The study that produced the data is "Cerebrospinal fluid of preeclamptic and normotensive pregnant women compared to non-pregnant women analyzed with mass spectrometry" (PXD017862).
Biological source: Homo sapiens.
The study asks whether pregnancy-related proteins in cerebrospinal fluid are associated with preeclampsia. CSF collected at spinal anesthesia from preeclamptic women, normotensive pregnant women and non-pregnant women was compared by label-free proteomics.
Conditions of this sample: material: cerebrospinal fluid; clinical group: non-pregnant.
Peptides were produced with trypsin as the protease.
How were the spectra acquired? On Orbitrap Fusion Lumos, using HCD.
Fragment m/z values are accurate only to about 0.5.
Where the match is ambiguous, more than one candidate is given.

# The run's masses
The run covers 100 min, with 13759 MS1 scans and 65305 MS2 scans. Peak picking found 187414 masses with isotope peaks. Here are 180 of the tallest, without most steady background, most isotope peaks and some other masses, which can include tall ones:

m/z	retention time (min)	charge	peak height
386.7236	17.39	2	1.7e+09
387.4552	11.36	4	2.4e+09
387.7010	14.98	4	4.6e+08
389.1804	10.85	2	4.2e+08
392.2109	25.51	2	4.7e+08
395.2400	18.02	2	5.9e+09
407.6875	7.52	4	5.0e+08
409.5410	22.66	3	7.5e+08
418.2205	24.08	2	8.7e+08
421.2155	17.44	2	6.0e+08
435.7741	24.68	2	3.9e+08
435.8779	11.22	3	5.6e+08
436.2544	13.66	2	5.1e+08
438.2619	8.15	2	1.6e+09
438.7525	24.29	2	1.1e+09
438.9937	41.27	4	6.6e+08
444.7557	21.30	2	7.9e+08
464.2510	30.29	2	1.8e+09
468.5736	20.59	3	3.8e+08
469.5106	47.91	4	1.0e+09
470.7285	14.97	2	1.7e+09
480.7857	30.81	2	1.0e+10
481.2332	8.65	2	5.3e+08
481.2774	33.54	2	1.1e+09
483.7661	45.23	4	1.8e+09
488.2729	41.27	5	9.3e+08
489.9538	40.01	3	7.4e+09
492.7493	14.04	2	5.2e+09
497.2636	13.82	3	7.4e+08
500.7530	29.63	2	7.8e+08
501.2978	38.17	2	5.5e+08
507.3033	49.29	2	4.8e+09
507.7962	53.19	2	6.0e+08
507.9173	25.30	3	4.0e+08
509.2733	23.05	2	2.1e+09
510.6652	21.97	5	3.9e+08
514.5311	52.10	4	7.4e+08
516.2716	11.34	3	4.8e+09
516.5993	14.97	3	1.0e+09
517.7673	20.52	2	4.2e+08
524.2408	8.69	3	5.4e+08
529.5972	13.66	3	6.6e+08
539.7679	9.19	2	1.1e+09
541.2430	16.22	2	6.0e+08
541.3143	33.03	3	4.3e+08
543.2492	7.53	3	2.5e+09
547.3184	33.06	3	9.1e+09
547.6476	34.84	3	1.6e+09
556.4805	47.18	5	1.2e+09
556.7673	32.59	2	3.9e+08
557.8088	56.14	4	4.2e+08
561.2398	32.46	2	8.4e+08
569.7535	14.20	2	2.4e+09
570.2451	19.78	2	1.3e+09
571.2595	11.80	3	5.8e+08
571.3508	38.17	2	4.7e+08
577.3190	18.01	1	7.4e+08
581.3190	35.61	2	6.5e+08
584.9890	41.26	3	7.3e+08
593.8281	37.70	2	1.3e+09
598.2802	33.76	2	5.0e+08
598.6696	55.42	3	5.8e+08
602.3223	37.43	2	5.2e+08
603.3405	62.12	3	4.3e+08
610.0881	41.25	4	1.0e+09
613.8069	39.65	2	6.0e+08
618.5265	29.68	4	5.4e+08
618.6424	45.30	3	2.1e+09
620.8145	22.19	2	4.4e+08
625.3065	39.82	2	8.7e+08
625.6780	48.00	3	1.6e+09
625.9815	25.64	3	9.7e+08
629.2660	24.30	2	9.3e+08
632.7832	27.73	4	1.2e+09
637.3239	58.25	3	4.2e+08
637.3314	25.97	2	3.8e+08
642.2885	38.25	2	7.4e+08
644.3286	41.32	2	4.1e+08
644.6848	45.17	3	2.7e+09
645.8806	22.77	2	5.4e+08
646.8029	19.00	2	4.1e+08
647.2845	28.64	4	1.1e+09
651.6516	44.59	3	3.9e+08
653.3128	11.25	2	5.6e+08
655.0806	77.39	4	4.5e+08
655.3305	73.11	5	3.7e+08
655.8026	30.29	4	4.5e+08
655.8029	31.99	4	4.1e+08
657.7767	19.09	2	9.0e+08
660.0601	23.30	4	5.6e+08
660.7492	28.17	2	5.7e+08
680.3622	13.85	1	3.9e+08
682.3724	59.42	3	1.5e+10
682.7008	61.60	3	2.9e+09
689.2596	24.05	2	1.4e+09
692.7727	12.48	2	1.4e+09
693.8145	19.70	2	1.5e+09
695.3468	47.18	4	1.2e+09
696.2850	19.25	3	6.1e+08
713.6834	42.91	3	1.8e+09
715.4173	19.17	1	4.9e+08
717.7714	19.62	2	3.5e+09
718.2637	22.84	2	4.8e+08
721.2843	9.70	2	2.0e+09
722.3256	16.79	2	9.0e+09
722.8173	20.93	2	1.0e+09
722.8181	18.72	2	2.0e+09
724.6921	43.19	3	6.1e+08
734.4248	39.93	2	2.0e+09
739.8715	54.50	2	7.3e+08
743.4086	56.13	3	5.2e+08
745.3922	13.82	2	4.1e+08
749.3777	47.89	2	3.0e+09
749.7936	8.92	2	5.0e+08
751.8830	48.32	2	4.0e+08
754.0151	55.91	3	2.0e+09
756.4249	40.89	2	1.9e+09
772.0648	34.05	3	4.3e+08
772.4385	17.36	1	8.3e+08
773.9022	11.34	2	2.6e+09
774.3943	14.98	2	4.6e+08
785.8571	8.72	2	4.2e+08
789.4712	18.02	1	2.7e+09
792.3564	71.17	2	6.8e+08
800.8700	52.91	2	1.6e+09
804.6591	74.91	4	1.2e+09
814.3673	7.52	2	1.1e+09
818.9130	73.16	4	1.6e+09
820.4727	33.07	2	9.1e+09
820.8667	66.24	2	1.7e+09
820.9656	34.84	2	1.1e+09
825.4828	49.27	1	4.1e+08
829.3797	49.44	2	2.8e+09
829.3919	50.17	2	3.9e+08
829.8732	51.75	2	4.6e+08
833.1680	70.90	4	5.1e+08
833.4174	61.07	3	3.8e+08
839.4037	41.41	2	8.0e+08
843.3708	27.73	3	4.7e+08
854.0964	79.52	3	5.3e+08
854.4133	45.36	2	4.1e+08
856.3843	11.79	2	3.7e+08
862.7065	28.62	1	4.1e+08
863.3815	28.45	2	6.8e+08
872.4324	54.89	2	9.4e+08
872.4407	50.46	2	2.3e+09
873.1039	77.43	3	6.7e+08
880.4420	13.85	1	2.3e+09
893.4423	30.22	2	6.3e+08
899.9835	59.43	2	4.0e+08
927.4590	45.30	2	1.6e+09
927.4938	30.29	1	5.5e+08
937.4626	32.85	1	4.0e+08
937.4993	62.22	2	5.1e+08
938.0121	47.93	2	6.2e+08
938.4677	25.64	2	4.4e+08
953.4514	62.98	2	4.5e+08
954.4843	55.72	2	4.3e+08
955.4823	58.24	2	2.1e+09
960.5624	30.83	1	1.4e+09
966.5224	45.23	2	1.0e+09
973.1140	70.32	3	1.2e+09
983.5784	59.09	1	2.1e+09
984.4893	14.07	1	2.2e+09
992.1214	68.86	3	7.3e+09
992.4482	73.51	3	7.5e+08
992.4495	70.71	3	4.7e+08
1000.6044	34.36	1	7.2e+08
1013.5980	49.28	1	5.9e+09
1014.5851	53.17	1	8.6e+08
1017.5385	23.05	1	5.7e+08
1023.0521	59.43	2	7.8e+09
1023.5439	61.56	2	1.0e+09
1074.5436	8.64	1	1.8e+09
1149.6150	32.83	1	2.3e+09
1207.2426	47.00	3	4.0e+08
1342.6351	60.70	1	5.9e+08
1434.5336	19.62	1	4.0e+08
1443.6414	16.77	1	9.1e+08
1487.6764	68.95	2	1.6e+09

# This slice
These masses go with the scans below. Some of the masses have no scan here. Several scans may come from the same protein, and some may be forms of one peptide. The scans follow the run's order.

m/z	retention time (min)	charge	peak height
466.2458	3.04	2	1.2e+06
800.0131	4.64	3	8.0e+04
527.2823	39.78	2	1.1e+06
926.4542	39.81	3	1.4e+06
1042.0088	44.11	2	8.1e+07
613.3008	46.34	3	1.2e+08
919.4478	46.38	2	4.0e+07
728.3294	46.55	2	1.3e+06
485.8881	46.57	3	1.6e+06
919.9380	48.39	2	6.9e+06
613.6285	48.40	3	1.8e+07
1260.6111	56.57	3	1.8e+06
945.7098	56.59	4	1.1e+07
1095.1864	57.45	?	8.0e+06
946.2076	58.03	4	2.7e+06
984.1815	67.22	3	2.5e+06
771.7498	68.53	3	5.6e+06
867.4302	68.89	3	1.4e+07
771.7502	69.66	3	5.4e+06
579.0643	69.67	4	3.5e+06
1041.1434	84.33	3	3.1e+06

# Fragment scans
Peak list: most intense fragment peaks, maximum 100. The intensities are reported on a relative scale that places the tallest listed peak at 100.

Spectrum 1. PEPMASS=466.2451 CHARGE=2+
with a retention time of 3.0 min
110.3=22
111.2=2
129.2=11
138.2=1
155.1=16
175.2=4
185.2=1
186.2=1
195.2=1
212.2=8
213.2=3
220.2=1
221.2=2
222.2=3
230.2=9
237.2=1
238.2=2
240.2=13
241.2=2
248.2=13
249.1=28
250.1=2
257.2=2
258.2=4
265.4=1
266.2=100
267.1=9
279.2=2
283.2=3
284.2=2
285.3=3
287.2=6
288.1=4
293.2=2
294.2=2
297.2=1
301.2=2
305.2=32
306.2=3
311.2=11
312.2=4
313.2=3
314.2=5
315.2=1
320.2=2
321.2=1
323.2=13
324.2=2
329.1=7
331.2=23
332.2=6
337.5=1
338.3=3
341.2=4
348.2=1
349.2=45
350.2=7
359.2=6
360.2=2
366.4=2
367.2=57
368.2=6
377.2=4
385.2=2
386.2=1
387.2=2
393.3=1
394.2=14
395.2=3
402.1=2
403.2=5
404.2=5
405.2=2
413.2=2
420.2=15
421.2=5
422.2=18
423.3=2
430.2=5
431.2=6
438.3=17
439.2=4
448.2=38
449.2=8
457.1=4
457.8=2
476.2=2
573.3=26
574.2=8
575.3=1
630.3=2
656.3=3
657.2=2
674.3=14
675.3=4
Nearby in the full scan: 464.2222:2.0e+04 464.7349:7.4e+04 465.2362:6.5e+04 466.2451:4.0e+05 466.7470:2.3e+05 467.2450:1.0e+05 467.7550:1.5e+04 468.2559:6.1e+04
Assignments:
ion	m/z
y1	175.2
y6	674.3
b2	258.2
y6-H2O	656.3
b2-H2O	240.2
a2	230.2
a3	331.2
y5 or b5	573.3
y6 isotope	675.3
Putative IDs:
* QETVDALR (confidence 0.80)

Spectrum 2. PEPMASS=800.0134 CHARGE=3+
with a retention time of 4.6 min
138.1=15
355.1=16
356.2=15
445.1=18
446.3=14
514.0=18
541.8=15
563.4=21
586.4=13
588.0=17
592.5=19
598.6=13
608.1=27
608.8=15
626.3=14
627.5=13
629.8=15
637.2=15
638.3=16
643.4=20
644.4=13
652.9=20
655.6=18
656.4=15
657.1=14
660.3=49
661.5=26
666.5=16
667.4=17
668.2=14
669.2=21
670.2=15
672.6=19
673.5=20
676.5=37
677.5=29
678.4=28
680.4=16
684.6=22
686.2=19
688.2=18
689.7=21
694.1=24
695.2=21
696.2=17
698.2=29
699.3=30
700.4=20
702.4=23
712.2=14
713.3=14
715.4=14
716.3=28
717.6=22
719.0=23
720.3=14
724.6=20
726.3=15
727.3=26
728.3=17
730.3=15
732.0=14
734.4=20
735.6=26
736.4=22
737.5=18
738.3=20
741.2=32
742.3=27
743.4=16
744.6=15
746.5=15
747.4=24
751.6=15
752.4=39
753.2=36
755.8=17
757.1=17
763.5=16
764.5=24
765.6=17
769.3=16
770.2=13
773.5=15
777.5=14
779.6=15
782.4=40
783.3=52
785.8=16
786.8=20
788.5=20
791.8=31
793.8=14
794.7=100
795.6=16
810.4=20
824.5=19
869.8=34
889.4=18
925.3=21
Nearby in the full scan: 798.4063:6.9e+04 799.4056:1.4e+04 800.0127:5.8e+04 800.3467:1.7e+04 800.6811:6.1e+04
Assignments:
ion	m/z
y6	752.4
y7	889.4
y12++	694.1
y16++	869.8
b6	660.3
b7-H2O	699.3
b6 isotope	661.5
Putative IDs:
* GHGHRN[Deamidated]GTGHGN[Deamidated]STHHGPEYMR (confidence 0.30)

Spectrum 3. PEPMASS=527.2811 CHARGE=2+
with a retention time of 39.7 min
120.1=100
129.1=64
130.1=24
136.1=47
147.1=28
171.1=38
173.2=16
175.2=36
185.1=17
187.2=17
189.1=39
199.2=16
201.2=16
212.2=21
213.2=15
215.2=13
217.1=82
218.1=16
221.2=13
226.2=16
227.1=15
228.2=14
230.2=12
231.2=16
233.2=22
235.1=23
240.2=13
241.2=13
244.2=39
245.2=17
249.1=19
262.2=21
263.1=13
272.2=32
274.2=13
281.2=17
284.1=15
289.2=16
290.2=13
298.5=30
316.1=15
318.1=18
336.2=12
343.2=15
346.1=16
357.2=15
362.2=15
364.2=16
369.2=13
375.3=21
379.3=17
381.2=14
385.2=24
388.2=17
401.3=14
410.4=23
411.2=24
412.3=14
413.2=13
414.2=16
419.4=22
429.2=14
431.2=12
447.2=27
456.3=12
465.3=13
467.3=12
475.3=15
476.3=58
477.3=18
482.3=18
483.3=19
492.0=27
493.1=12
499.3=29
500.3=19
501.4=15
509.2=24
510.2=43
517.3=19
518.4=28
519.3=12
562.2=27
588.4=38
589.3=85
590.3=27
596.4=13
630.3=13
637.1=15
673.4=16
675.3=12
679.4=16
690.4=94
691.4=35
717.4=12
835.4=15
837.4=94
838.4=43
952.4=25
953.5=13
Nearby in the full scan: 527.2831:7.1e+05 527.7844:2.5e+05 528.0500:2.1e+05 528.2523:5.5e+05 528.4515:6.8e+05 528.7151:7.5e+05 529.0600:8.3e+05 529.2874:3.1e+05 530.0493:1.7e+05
Assignments:
ion	m/z
y1	147.1
y3	362.2
y5	562.2
y6	690.4
b2	235.1
b3	364.2
y1-H2O	129.1
b3-H2O	346.1
b6-NH3	675.3
a3	336.2
p-H2O++	518.4
immonium Y	136.1
y6 isotope	691.4
Putative IDs:
* AYEKAEKSK (confidence 0.65)
* SRVSASHGPR (confidence 0.05)

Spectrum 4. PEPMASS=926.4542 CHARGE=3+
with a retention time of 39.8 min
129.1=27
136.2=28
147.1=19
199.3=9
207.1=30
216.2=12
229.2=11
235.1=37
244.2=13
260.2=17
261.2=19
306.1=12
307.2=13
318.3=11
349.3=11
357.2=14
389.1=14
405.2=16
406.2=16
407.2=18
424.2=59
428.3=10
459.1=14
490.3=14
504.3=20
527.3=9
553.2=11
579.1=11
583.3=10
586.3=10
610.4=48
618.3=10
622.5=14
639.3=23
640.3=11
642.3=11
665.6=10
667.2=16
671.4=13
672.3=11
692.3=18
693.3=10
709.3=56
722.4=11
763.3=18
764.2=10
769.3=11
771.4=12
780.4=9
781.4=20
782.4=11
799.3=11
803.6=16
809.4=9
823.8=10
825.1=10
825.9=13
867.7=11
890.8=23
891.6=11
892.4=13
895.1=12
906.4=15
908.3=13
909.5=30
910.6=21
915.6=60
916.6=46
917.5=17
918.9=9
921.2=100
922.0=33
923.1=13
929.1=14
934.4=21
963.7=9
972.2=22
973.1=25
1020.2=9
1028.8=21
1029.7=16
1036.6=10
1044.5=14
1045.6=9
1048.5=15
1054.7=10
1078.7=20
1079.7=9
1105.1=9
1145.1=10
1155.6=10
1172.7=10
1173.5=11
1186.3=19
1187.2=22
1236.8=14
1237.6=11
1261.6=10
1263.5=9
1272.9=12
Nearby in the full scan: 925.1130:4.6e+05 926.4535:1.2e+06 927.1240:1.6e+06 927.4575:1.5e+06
Assignments:
ion	m/z
y1	147.1
y2	307.2
y3	406.2
y5	642.3
y6	771.4
y10	1173.5
y16++	915.6
y19++	1078.7
y21++	1186.3
y22++	1236.8
b2	235.1
b3	306.1
b4	407.2
y1-H2O	129.1
a2	207.1
b4-H2O or y3-NH3	389.1
b16++ or y15++	867.7
y9 or b10	1044.5
Putative IDs:
* YAATSQVLLPSKDVMQ[Deamidated]GTDEHVVC[Carbamidomethyl]K (confidence 0.45)
* YAATSQ[Deamidated]VLLPSKDVMQGTDEHVVC[Carbamidomethyl]K (confidence 0.35)

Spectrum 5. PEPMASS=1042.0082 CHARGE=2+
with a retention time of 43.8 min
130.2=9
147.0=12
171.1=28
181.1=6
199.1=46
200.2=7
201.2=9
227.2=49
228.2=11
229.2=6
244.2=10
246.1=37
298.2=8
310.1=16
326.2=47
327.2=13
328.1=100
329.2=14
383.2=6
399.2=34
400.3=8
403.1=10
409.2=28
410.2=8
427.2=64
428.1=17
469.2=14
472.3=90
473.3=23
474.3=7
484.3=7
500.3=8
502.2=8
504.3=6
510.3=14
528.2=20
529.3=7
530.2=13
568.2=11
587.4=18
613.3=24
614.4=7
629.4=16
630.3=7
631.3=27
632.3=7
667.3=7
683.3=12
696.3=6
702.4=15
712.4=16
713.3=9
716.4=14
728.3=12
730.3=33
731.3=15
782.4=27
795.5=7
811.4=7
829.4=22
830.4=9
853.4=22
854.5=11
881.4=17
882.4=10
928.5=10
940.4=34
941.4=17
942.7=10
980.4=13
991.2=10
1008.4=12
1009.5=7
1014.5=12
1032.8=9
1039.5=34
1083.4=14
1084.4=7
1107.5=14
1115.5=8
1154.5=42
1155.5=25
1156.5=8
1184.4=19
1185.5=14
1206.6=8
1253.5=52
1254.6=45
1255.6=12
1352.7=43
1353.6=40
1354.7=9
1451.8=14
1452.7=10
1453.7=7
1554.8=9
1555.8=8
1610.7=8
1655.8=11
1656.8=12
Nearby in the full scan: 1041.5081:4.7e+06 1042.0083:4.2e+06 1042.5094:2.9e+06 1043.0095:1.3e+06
Assignments:
ion	m/z
y4	400.3
y7	829.4
y14	1655.8
b3	326.2
b4	427.2
b11	1253.5
y4-NH3	383.2
y5-H2O	568.2
b4-H2O	409.2
a2	201.2
a3	298.2
a4	399.2
p-H2O++	1032.8
b4 isotope	428.1
y7 isotope	830.4
y14 isotope	1656.8
Putative IDs:
* MPPTC[Carbamidomethyl]SPGLRRQDWAPGR isolated at M+1 (confidence 0.35)

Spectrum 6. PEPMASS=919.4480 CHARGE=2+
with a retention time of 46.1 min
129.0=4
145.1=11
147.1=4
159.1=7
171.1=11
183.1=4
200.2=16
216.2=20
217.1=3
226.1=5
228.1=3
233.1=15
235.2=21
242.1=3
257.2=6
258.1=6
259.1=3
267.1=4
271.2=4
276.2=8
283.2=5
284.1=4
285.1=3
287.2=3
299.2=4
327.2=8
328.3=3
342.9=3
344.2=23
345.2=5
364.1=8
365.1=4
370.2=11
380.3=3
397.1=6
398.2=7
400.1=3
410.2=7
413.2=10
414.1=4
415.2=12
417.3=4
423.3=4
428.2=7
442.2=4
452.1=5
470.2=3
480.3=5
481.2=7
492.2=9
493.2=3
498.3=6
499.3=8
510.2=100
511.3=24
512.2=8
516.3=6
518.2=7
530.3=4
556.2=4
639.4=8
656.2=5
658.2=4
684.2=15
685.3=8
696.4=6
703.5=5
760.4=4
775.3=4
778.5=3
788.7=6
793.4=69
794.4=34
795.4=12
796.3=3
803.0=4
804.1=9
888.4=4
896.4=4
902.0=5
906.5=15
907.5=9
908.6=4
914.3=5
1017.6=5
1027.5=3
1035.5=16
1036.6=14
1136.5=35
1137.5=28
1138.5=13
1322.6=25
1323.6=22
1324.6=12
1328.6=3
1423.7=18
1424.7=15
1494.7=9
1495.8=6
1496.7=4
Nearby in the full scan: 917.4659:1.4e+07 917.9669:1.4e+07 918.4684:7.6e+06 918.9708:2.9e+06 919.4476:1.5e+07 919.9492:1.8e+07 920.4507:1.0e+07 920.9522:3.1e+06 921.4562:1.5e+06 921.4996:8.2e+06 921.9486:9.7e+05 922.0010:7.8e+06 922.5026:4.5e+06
Assignments:
ion	m/z
y1	147.1
y2	276.2
y3	413.2
y4	510.2
y5	696.4
y6	793.4
y7	906.5
y8	1035.5
y9	1136.5
y10	1322.6
y11	1423.7
y12	1494.7
b2	145.1
b3	216.2
b4	344.2
b5	415.2
b6	516.3
b12	1328.6
y1-H2O	129.0
y2-H2O	258.1
y4-H2O	492.2
y7-H2O	888.4
b4-NH3	327.2
b5-H2O	397.1
b5-NH3	398.2
b6-H2O	498.3
b6-NH3	499.3
b7-H2O	684.2
b9-H2O	914.3
b10-H2O	1027.5
immonium W	159.1
y4 isotope	511.3
y6 isotope	794.4
y7 isotope	907.5
y9 isotope	1137.5
y10 isotope	1323.6
y11 isotope	1424.7
y12 isotope	1495.8
Putative IDs:
* SGAQATWTELPWPHEK (confidence 0.99)

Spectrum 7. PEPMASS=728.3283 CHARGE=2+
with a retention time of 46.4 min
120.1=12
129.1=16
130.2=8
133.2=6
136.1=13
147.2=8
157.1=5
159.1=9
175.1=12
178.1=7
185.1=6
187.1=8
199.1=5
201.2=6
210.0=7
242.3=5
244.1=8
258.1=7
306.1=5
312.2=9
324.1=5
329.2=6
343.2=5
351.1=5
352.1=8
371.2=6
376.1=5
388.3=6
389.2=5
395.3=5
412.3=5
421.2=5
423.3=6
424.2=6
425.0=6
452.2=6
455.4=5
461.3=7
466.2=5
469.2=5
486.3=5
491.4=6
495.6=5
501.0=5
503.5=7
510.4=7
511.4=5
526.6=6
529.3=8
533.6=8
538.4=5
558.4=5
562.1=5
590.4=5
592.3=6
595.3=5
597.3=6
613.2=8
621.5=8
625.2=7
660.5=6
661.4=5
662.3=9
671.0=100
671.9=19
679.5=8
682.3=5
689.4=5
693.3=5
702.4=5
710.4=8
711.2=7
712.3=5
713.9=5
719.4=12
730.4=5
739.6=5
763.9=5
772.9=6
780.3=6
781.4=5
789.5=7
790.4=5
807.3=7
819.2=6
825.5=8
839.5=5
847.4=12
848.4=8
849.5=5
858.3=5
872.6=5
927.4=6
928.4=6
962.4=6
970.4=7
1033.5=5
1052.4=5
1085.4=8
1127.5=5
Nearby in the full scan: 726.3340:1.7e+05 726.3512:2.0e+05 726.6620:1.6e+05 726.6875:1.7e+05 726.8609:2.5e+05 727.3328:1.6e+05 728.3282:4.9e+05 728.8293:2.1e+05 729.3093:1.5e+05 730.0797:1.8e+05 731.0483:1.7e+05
Assignments:
ion	m/z
y1	175.1
y3	329.2
y5	529.3
y6	660.5
y7	807.3
y8	970.4
y9	1085.4
y10++	621.5
y11++	671.0
b3	371.2
b4	486.3
b7	927.4
b9	1127.5
y1-H2O	157.1
y3-NH3	312.2
b4-NH3	469.2
a2	187.1
a3	343.2
p-H2O++	719.4
immonium F	120.1
immonium Y	136.1
Putative IDs:
* DVRDYFMPCPGR (confidence 0.99)

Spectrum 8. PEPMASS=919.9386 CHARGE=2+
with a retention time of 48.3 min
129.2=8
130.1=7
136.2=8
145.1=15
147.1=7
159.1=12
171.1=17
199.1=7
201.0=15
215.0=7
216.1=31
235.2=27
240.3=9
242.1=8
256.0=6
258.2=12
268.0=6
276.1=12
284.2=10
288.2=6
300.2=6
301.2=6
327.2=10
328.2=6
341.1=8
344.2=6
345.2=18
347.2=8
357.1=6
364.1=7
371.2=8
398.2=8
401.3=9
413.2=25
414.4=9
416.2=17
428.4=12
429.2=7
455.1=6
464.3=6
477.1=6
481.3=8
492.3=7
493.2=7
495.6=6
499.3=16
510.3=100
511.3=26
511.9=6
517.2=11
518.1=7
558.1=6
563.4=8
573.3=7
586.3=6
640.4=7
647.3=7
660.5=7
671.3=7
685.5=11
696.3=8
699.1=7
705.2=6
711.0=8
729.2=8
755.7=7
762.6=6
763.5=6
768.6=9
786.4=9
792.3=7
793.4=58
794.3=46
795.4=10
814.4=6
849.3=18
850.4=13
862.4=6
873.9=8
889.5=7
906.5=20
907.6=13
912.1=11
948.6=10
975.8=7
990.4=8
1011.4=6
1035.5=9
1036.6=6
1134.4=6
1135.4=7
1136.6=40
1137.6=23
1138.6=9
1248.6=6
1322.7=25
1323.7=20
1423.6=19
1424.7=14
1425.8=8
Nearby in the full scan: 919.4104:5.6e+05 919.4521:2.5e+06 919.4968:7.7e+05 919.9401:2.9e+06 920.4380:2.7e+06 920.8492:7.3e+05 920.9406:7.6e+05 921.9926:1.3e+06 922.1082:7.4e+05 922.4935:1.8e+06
Relative to scan 6, this peptide measures about 0.98 Da heavier. The peaks in common include that scan's y4, y5, y6, y7, y8, y9, y10 and y11.
Assignments:
ion	m/z
y1	147.1
y2	276.1
y3	413.2
y4	510.3
y5	696.3
y6	793.4
y7	906.5
y8	1035.5
y9	1136.6
y10	1322.7
y11	1423.6
b2	145.1
b3	216.1
b4	345.2
b5	416.2
b6	517.2
y1-H2O	129.2
y2-H2O	258.2
y4-H2O	492.3
y7-NH3	889.5
b3-NH3	199.1
b4-H2O	327.2
b5-H2O	398.2
b6-H2O	499.3
b7-H2O	685.5
b8-H2O	786.4
immonium W	159.1
y3 isotope	414.4
y4 isotope	511.3
y7 isotope	907.6
y8 isotope	1036.6
y9 isotope	1137.6
y10 isotope	1323.7
y11 isotope	1424.7
Putative IDs:
* SGAQ[Deamidated]ATWTELPWPHEK (confidence 0.99)

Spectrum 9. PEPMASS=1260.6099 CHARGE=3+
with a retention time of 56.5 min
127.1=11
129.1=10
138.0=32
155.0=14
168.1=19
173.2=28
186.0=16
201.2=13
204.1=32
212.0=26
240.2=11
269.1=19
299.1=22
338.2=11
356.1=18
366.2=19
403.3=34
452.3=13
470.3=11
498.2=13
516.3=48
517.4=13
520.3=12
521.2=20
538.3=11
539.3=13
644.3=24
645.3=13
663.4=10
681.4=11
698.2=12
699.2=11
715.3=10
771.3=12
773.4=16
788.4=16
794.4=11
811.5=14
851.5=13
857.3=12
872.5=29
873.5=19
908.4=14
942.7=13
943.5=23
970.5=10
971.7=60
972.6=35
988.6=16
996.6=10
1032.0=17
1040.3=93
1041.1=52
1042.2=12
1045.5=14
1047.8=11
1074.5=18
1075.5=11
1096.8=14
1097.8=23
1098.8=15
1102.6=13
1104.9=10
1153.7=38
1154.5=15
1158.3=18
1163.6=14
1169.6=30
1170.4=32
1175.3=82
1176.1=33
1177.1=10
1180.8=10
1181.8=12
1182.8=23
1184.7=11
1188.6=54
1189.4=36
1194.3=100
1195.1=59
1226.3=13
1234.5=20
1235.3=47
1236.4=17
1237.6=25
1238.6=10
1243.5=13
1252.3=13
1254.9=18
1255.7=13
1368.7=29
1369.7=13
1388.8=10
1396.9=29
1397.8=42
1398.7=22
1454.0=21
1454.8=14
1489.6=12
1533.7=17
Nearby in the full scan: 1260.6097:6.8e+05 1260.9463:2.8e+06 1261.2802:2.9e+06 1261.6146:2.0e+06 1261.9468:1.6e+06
Assignments:
ion	m/z
y4	403.3
y5	516.3
y6	644.3
y7	773.4
y8	872.5
y10	1074.5
y11	1237.6
y12	1397.8
y17++	971.7
y18++	1040.3
y19++	1096.8
y25++	1396.9
y26++	1454.0
y32+++	1175.3
y33+++	1194.3
b2	201.2
b11	1045.5
b17++	851.5
b33+++	1188.6
y1-H2O	129.1
b3-H2O	240.2
b5-NH3	452.3
b6-H2O	538.3
b9-NH3	857.3
a2	173.2
p-H2O+++	1254.9
y5 isotope	517.4
y8 isotope	873.5
y10 isotope	1075.5
y11 isotope	1238.6
y12 isotope	1398.7
Putative IDs:
* SLGPNSC[Carbamidomethyl]SANGPGLYLIHGPNLYC[Carbamidomethyl]YSDVEKLNAAK (confidence 0.99)

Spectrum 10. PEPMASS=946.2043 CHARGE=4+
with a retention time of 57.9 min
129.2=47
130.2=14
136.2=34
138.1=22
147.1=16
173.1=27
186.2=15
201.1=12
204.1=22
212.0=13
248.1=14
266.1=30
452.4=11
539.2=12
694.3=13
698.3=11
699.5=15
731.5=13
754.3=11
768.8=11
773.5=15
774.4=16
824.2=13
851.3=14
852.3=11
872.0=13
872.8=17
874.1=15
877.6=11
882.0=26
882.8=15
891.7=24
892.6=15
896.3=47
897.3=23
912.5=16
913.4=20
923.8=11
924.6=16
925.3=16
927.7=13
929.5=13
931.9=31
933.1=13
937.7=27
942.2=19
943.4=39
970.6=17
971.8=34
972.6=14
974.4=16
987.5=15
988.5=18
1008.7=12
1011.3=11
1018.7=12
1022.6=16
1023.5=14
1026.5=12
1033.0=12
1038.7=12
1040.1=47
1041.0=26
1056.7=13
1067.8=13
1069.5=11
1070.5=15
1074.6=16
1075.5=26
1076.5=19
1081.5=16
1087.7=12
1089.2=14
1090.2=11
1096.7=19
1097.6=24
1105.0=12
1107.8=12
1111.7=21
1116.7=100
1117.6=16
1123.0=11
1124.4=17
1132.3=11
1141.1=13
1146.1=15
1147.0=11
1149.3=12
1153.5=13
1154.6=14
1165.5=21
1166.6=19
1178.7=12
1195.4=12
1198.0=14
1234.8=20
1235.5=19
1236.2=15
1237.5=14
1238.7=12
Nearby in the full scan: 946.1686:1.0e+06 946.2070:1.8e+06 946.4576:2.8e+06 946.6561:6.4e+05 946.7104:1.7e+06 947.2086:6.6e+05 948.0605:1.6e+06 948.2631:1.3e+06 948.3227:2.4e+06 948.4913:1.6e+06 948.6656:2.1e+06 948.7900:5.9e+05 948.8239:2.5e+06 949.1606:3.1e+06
Assignments:
ion	m/z
y1	147.1
y7	773.5
y9	987.5
y10	1074.6
y11	1237.5
y16++	943.4
y17++	971.8
y18++	1040.1
y20++	1153.5
y21++	1235.5
y25+++	931.9
b2	201.1
y1-H2O	129.2
b7-H2O	698.3
b12-H2O	1124.4
a2	173.1
immonium Y	136.2
y11 isotope	1238.7
Putative IDs:
* SLGPNSC[Carbamidomethyl]SANGPGLYLIHGPN[Deamidated]LYC[Carbamidomethyl]YSDVEKLNAAK isolated at M+1 (confidence 0.30)
* SLGPNSC[Carbamidomethyl]SAN[Deamidated]GPGLYLIHGPN[Deamidated]LYC[Carbamidomethyl]YSDVEKLNAAK (confidence 0.25)
* SLGPNSC[Carbamidomethyl]SAN[Deamidated]GPGLYLIHGPNLYC[Carbamidomethyl]YSDVEKLNAAK isolated at M+1 (confidence 0.15)
* SLGPNSC[Carbamidomethyl]SAN[Deamidated]GPGLYLIHGPNLYC[Carbamidomethyl]YSDVEKLN[Deamidated]AAK (confidence 0.05)

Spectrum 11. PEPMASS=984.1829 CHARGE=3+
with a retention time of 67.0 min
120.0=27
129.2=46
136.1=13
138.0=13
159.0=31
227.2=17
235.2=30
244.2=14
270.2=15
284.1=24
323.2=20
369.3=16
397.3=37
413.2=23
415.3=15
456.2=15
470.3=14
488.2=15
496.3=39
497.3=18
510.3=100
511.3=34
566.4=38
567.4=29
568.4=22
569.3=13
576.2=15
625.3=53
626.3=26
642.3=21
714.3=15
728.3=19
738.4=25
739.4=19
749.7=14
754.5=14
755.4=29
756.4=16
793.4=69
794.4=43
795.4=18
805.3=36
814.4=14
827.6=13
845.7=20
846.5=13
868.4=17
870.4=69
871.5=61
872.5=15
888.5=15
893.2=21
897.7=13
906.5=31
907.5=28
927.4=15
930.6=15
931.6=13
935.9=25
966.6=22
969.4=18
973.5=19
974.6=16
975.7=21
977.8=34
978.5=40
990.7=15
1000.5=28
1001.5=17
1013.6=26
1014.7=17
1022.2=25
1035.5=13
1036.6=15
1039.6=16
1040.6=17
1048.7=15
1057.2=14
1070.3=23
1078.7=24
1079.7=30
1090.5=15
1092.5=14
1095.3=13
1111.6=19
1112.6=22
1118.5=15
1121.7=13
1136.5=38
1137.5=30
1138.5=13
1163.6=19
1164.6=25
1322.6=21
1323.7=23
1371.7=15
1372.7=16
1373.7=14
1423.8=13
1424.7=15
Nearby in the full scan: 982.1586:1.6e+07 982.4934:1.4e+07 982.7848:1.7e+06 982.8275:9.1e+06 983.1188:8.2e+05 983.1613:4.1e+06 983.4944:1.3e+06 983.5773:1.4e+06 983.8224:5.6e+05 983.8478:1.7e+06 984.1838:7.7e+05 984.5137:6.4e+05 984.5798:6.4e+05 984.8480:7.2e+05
Assignments:
ion	m/z
y3	413.2
y4	510.3
y6	793.4
y6++	397.3
y7	906.5
y8	1035.5
y9	1136.5
y10	1322.6
y11	1423.8
b2	270.2
b3	456.2
b4	642.3
b5	755.4
b6	870.4
b8	1111.6
b12++	728.3
b17++	1022.2
b18++	1078.7
b4-NH3	625.3
b5-NH3	738.4
b13-H2O++	754.5
a1 or y1-H2O	129.2
p-H2O+++	977.8
immonium W	159.0
y4 isotope	511.3
b4-NH3 isotope	626.3
b5 isotope	756.4
y6 isotope	794.4
y9 isotope	1137.5
y11 isotope	1424.7
Putative IDs:
* RLWWLDLKSGAQATWTELPWPHEK isolated at M+2 (confidence 0.95)
* RLWWLDLKSGAQ[Deamidated]ATWTELPWPHEK isolated at M+1 (confidence 0.05)

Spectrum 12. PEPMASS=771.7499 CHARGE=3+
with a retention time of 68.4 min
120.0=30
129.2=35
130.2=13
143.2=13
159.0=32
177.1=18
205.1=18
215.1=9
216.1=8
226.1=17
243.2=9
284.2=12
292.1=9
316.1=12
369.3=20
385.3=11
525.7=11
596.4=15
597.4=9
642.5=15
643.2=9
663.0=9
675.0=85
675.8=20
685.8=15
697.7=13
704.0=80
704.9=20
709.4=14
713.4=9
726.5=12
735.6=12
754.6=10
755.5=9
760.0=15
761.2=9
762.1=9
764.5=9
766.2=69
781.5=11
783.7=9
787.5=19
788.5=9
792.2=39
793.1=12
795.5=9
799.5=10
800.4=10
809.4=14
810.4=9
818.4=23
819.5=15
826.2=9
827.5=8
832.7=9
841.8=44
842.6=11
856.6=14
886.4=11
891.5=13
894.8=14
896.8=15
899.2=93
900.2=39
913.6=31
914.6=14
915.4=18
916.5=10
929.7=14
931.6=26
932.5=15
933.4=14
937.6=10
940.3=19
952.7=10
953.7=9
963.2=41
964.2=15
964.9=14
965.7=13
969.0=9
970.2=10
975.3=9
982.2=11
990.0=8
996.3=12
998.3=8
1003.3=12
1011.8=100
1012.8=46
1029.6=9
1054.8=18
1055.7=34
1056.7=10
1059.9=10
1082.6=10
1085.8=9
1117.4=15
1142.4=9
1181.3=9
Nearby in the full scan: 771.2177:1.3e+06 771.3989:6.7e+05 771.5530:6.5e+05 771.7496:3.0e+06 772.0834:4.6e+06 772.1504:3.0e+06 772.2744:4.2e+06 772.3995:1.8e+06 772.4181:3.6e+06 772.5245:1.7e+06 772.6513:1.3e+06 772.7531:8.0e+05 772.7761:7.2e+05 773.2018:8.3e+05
Assignments:
ion	m/z
y3	385.3
y8	915.4
y11++	685.8
y12++	735.6
y13++	792.2
y14++	841.8
y15++	899.2
y16++	963.2
y17++	1011.8
y17+++	675.0
y18+++	704.0
b2	205.1
b3	292.1
b13++	764.5
b17++	964.9
b7-H2O	713.4
a2	177.1
y5 or y16+++	642.5
p-H2O+++	766.2
immonium F	120.0
immonium W	159.0
y8 isotope	916.5
Putative IDs:
* GFSPKDVLVRWLQ[Deamidated]GSQELPR (confidence 0.75)
* GFSPKDVLVRWLQGSQ[Deamidated]ELPR (confidence 0.15)

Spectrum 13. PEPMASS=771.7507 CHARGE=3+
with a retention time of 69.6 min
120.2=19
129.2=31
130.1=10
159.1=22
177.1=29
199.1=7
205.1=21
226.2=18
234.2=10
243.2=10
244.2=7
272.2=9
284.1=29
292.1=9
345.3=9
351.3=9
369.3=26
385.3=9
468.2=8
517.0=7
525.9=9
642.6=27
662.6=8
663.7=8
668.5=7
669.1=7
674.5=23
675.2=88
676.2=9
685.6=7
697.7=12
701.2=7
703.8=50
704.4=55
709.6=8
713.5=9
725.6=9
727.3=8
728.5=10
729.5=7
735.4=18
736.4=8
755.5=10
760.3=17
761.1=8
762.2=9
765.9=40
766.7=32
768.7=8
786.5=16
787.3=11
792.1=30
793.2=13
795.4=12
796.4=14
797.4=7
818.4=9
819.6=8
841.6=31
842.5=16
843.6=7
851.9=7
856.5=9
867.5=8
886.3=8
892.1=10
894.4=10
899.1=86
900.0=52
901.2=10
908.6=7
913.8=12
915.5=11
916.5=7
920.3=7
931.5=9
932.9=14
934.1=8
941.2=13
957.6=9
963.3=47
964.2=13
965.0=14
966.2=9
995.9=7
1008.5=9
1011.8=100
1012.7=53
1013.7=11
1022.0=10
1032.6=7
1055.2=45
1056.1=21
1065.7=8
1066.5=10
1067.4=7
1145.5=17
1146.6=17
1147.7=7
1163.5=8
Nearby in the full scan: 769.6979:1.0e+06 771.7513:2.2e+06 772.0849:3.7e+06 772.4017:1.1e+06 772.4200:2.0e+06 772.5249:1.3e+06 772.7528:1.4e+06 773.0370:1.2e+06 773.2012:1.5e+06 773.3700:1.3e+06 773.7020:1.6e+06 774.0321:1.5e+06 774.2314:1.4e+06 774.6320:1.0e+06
Assignments:
ion	m/z
y2	272.2
y3	385.3
y7	786.5
y8	915.5
y12++	735.4
y13++	792.1
y14++	841.6
y15++	899.1
y16++	963.3
y17++	1011.8
y17+++	675.2
y18++	1055.2
y18+++	703.8
b2	205.1
b3	292.1
b17++	965.0
b18++	1022.0
b13-H2O++	755.5
a2	177.1
y16+++ or y5	642.6
p-H2O+++	765.9
immonium F	120.2
immonium W	159.1
y8 isotope	916.5
Putative IDs:
* GFSPKDVLVRWLQ[Deamidated]GSQELPR (confidence 0.98)

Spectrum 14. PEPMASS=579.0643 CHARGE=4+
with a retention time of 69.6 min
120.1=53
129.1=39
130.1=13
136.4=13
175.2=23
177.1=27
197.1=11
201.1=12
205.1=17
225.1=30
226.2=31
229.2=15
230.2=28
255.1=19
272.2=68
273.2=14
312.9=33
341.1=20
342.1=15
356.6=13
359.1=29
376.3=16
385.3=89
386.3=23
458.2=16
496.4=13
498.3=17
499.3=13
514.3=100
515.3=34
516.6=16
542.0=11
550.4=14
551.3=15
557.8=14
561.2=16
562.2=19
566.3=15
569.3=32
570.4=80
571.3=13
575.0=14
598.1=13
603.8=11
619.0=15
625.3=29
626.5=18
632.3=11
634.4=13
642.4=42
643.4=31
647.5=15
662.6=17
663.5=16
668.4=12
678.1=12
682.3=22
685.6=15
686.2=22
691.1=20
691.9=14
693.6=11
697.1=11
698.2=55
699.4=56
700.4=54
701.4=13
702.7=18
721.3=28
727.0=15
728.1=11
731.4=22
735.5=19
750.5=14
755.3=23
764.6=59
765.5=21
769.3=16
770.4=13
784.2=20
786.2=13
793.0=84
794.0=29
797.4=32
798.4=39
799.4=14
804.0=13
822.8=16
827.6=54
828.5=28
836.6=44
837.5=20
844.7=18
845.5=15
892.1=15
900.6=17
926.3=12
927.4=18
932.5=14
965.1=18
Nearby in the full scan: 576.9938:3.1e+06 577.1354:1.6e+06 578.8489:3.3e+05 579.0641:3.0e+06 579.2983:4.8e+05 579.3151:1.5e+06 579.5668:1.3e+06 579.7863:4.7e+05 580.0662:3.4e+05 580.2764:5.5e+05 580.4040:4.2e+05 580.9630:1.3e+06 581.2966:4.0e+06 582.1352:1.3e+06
The same neutral mass as scan 13, in a different charge state and at about the same time. Recurring here: that scan's b2, b17++, y2, y3 and y12++.
Assignments:
ion	m/z
y1	175.2
y2	272.2
y3	385.3
y4	514.3
y5	642.4
y12++	735.5
b2	205.1
b6	632.3
b7	731.4
b10++	550.4
b13++	764.6
b14++	793.0
b15++	836.6
b16++	900.6
b17++	965.1
a2	177.1
immonium F	120.1
y3 isotope	386.3
y4 isotope	515.3
Putative IDs:
* GFSPKDVLVRWLQ[Deamidated]GSQELPR (confidence 0.90)

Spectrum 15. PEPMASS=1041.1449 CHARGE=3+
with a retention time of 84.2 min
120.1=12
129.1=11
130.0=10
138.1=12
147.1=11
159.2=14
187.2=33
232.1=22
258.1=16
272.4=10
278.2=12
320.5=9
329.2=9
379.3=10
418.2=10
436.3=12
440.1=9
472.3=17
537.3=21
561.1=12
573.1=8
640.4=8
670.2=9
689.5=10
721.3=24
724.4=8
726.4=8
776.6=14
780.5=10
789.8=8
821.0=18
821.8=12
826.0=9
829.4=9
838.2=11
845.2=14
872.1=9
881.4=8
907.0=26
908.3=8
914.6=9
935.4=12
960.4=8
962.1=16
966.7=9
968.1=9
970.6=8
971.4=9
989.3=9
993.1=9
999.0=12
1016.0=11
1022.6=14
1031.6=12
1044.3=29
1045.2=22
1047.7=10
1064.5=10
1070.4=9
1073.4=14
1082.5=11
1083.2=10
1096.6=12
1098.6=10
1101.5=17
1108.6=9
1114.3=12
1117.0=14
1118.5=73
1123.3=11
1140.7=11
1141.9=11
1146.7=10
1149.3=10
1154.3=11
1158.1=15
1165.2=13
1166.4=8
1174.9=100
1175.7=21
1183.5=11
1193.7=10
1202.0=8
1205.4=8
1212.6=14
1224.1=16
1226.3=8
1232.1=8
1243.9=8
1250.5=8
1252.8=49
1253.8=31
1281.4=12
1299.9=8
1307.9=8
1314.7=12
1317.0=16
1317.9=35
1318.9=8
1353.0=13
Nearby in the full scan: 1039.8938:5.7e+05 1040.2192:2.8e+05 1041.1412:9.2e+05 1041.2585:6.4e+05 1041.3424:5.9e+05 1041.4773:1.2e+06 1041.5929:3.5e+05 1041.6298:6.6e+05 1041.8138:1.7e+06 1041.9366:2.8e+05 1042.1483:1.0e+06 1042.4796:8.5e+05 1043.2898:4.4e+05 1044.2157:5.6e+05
Assignments:
ion	m/z
y1	147.1
y2	278.2
y3	379.3
y4	436.3
y5	537.3
y7	721.3
y9	1022.6
y13++	821.0
y15++	907.0
y18++	1118.5
y19++	1174.9
y20++	1224.1
y21++	1252.8
y22++	1317.0
y23++	1353.0
y1-H2O	129.1
b3 or y4-H2O	418.2
immonium F	120.1
immonium W	159.2
Putative IDs:
* EC[Carbamidomethyl]QAEGVLFFQGDREWFWDLATGTMK (confidence 0.99)

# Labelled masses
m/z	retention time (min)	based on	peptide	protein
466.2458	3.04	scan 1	QETVDALR (uncertain)	KIF21A, if the peptide is right
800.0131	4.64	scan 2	GHGHRN[Deamidated]GTGHGN[Deamidated]STHHGPEYMR (only a guess)	HPX, if the peptide is right
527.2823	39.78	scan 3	AYEKAEKSK (uncertain)	KIF21A, if the peptide is right
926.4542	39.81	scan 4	YAATSQVLLPSKDVMQ[Deamidated]GTDEHVVC[Carbamidomethyl]K (only a guess)	IGHM, if the peptide is right
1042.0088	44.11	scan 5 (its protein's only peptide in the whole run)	MPPTC[Carbamidomethyl]SPGLRRQDWAPGR isolated at M+1 (only a guess)	RUSC1, if the peptide is right (rests on one peptide)
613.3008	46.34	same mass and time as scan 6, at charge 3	SGAQATWTELPWPHEK	HPX
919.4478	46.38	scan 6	SGAQATWTELPWPHEK	HPX
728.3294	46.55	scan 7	DVRDYFMPCPGR	HPX
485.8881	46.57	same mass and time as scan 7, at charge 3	DVRDYFMPCPGR	HPX
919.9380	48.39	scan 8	SGAQ[Deamidated]ATWTELPWPHEK	HPX
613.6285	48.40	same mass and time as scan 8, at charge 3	SGAQ[Deamidated]ATWTELPWPHEK	HPX
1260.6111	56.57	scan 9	SLGPNSC[Carbamidomethyl]SANGPGLYLIHGPNLYC[Carbamidomethyl]YSDVEKLNAAK	HPX
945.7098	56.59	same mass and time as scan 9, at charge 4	SLGPNSC[Carbamidomethyl]SANGPGLYLIHGPNLYC[Carbamidomethyl]YSDVEKLNAAK	HPX
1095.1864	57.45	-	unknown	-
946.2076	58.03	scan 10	SLGPNSC[Carbamidomethyl]SANGPGLYLIHGPN[Deamidated]LYC[Carbamidomethyl]YSDVEKLNAAK isolated at M+1 (only a guess)	HPX, if the peptide is right
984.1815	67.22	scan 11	RLWWLDLKSGAQATWTELPWPHEK isolated at M+2	HPX
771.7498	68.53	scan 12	GFSPKDVLVRWLQ[Deamidated]GSQELPR (site uncertain)	IGHA1 (or a close relative)
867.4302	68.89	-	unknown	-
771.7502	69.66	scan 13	GFSPKDVLVRWLQ[Deamidated]GSQELPR	IGHA1 (or a close relative)
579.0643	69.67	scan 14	GFSPKDVLVRWLQ[Deamidated]GSQELPR	IGHA1 (or a close relative)
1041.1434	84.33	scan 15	EC[Carbamidomethyl]QAEGVLFFQGDREWFWDLATGTMK	HPX

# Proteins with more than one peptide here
- Scans 6, 7, 8, 9, 11 and 15: 5 peptides of Hemopexin (HPX, P02790). These scans cover residues 153-178, 223-234, 379-402 and 412-446 of its 462 residues. Scans 2 and 10 may belong here too.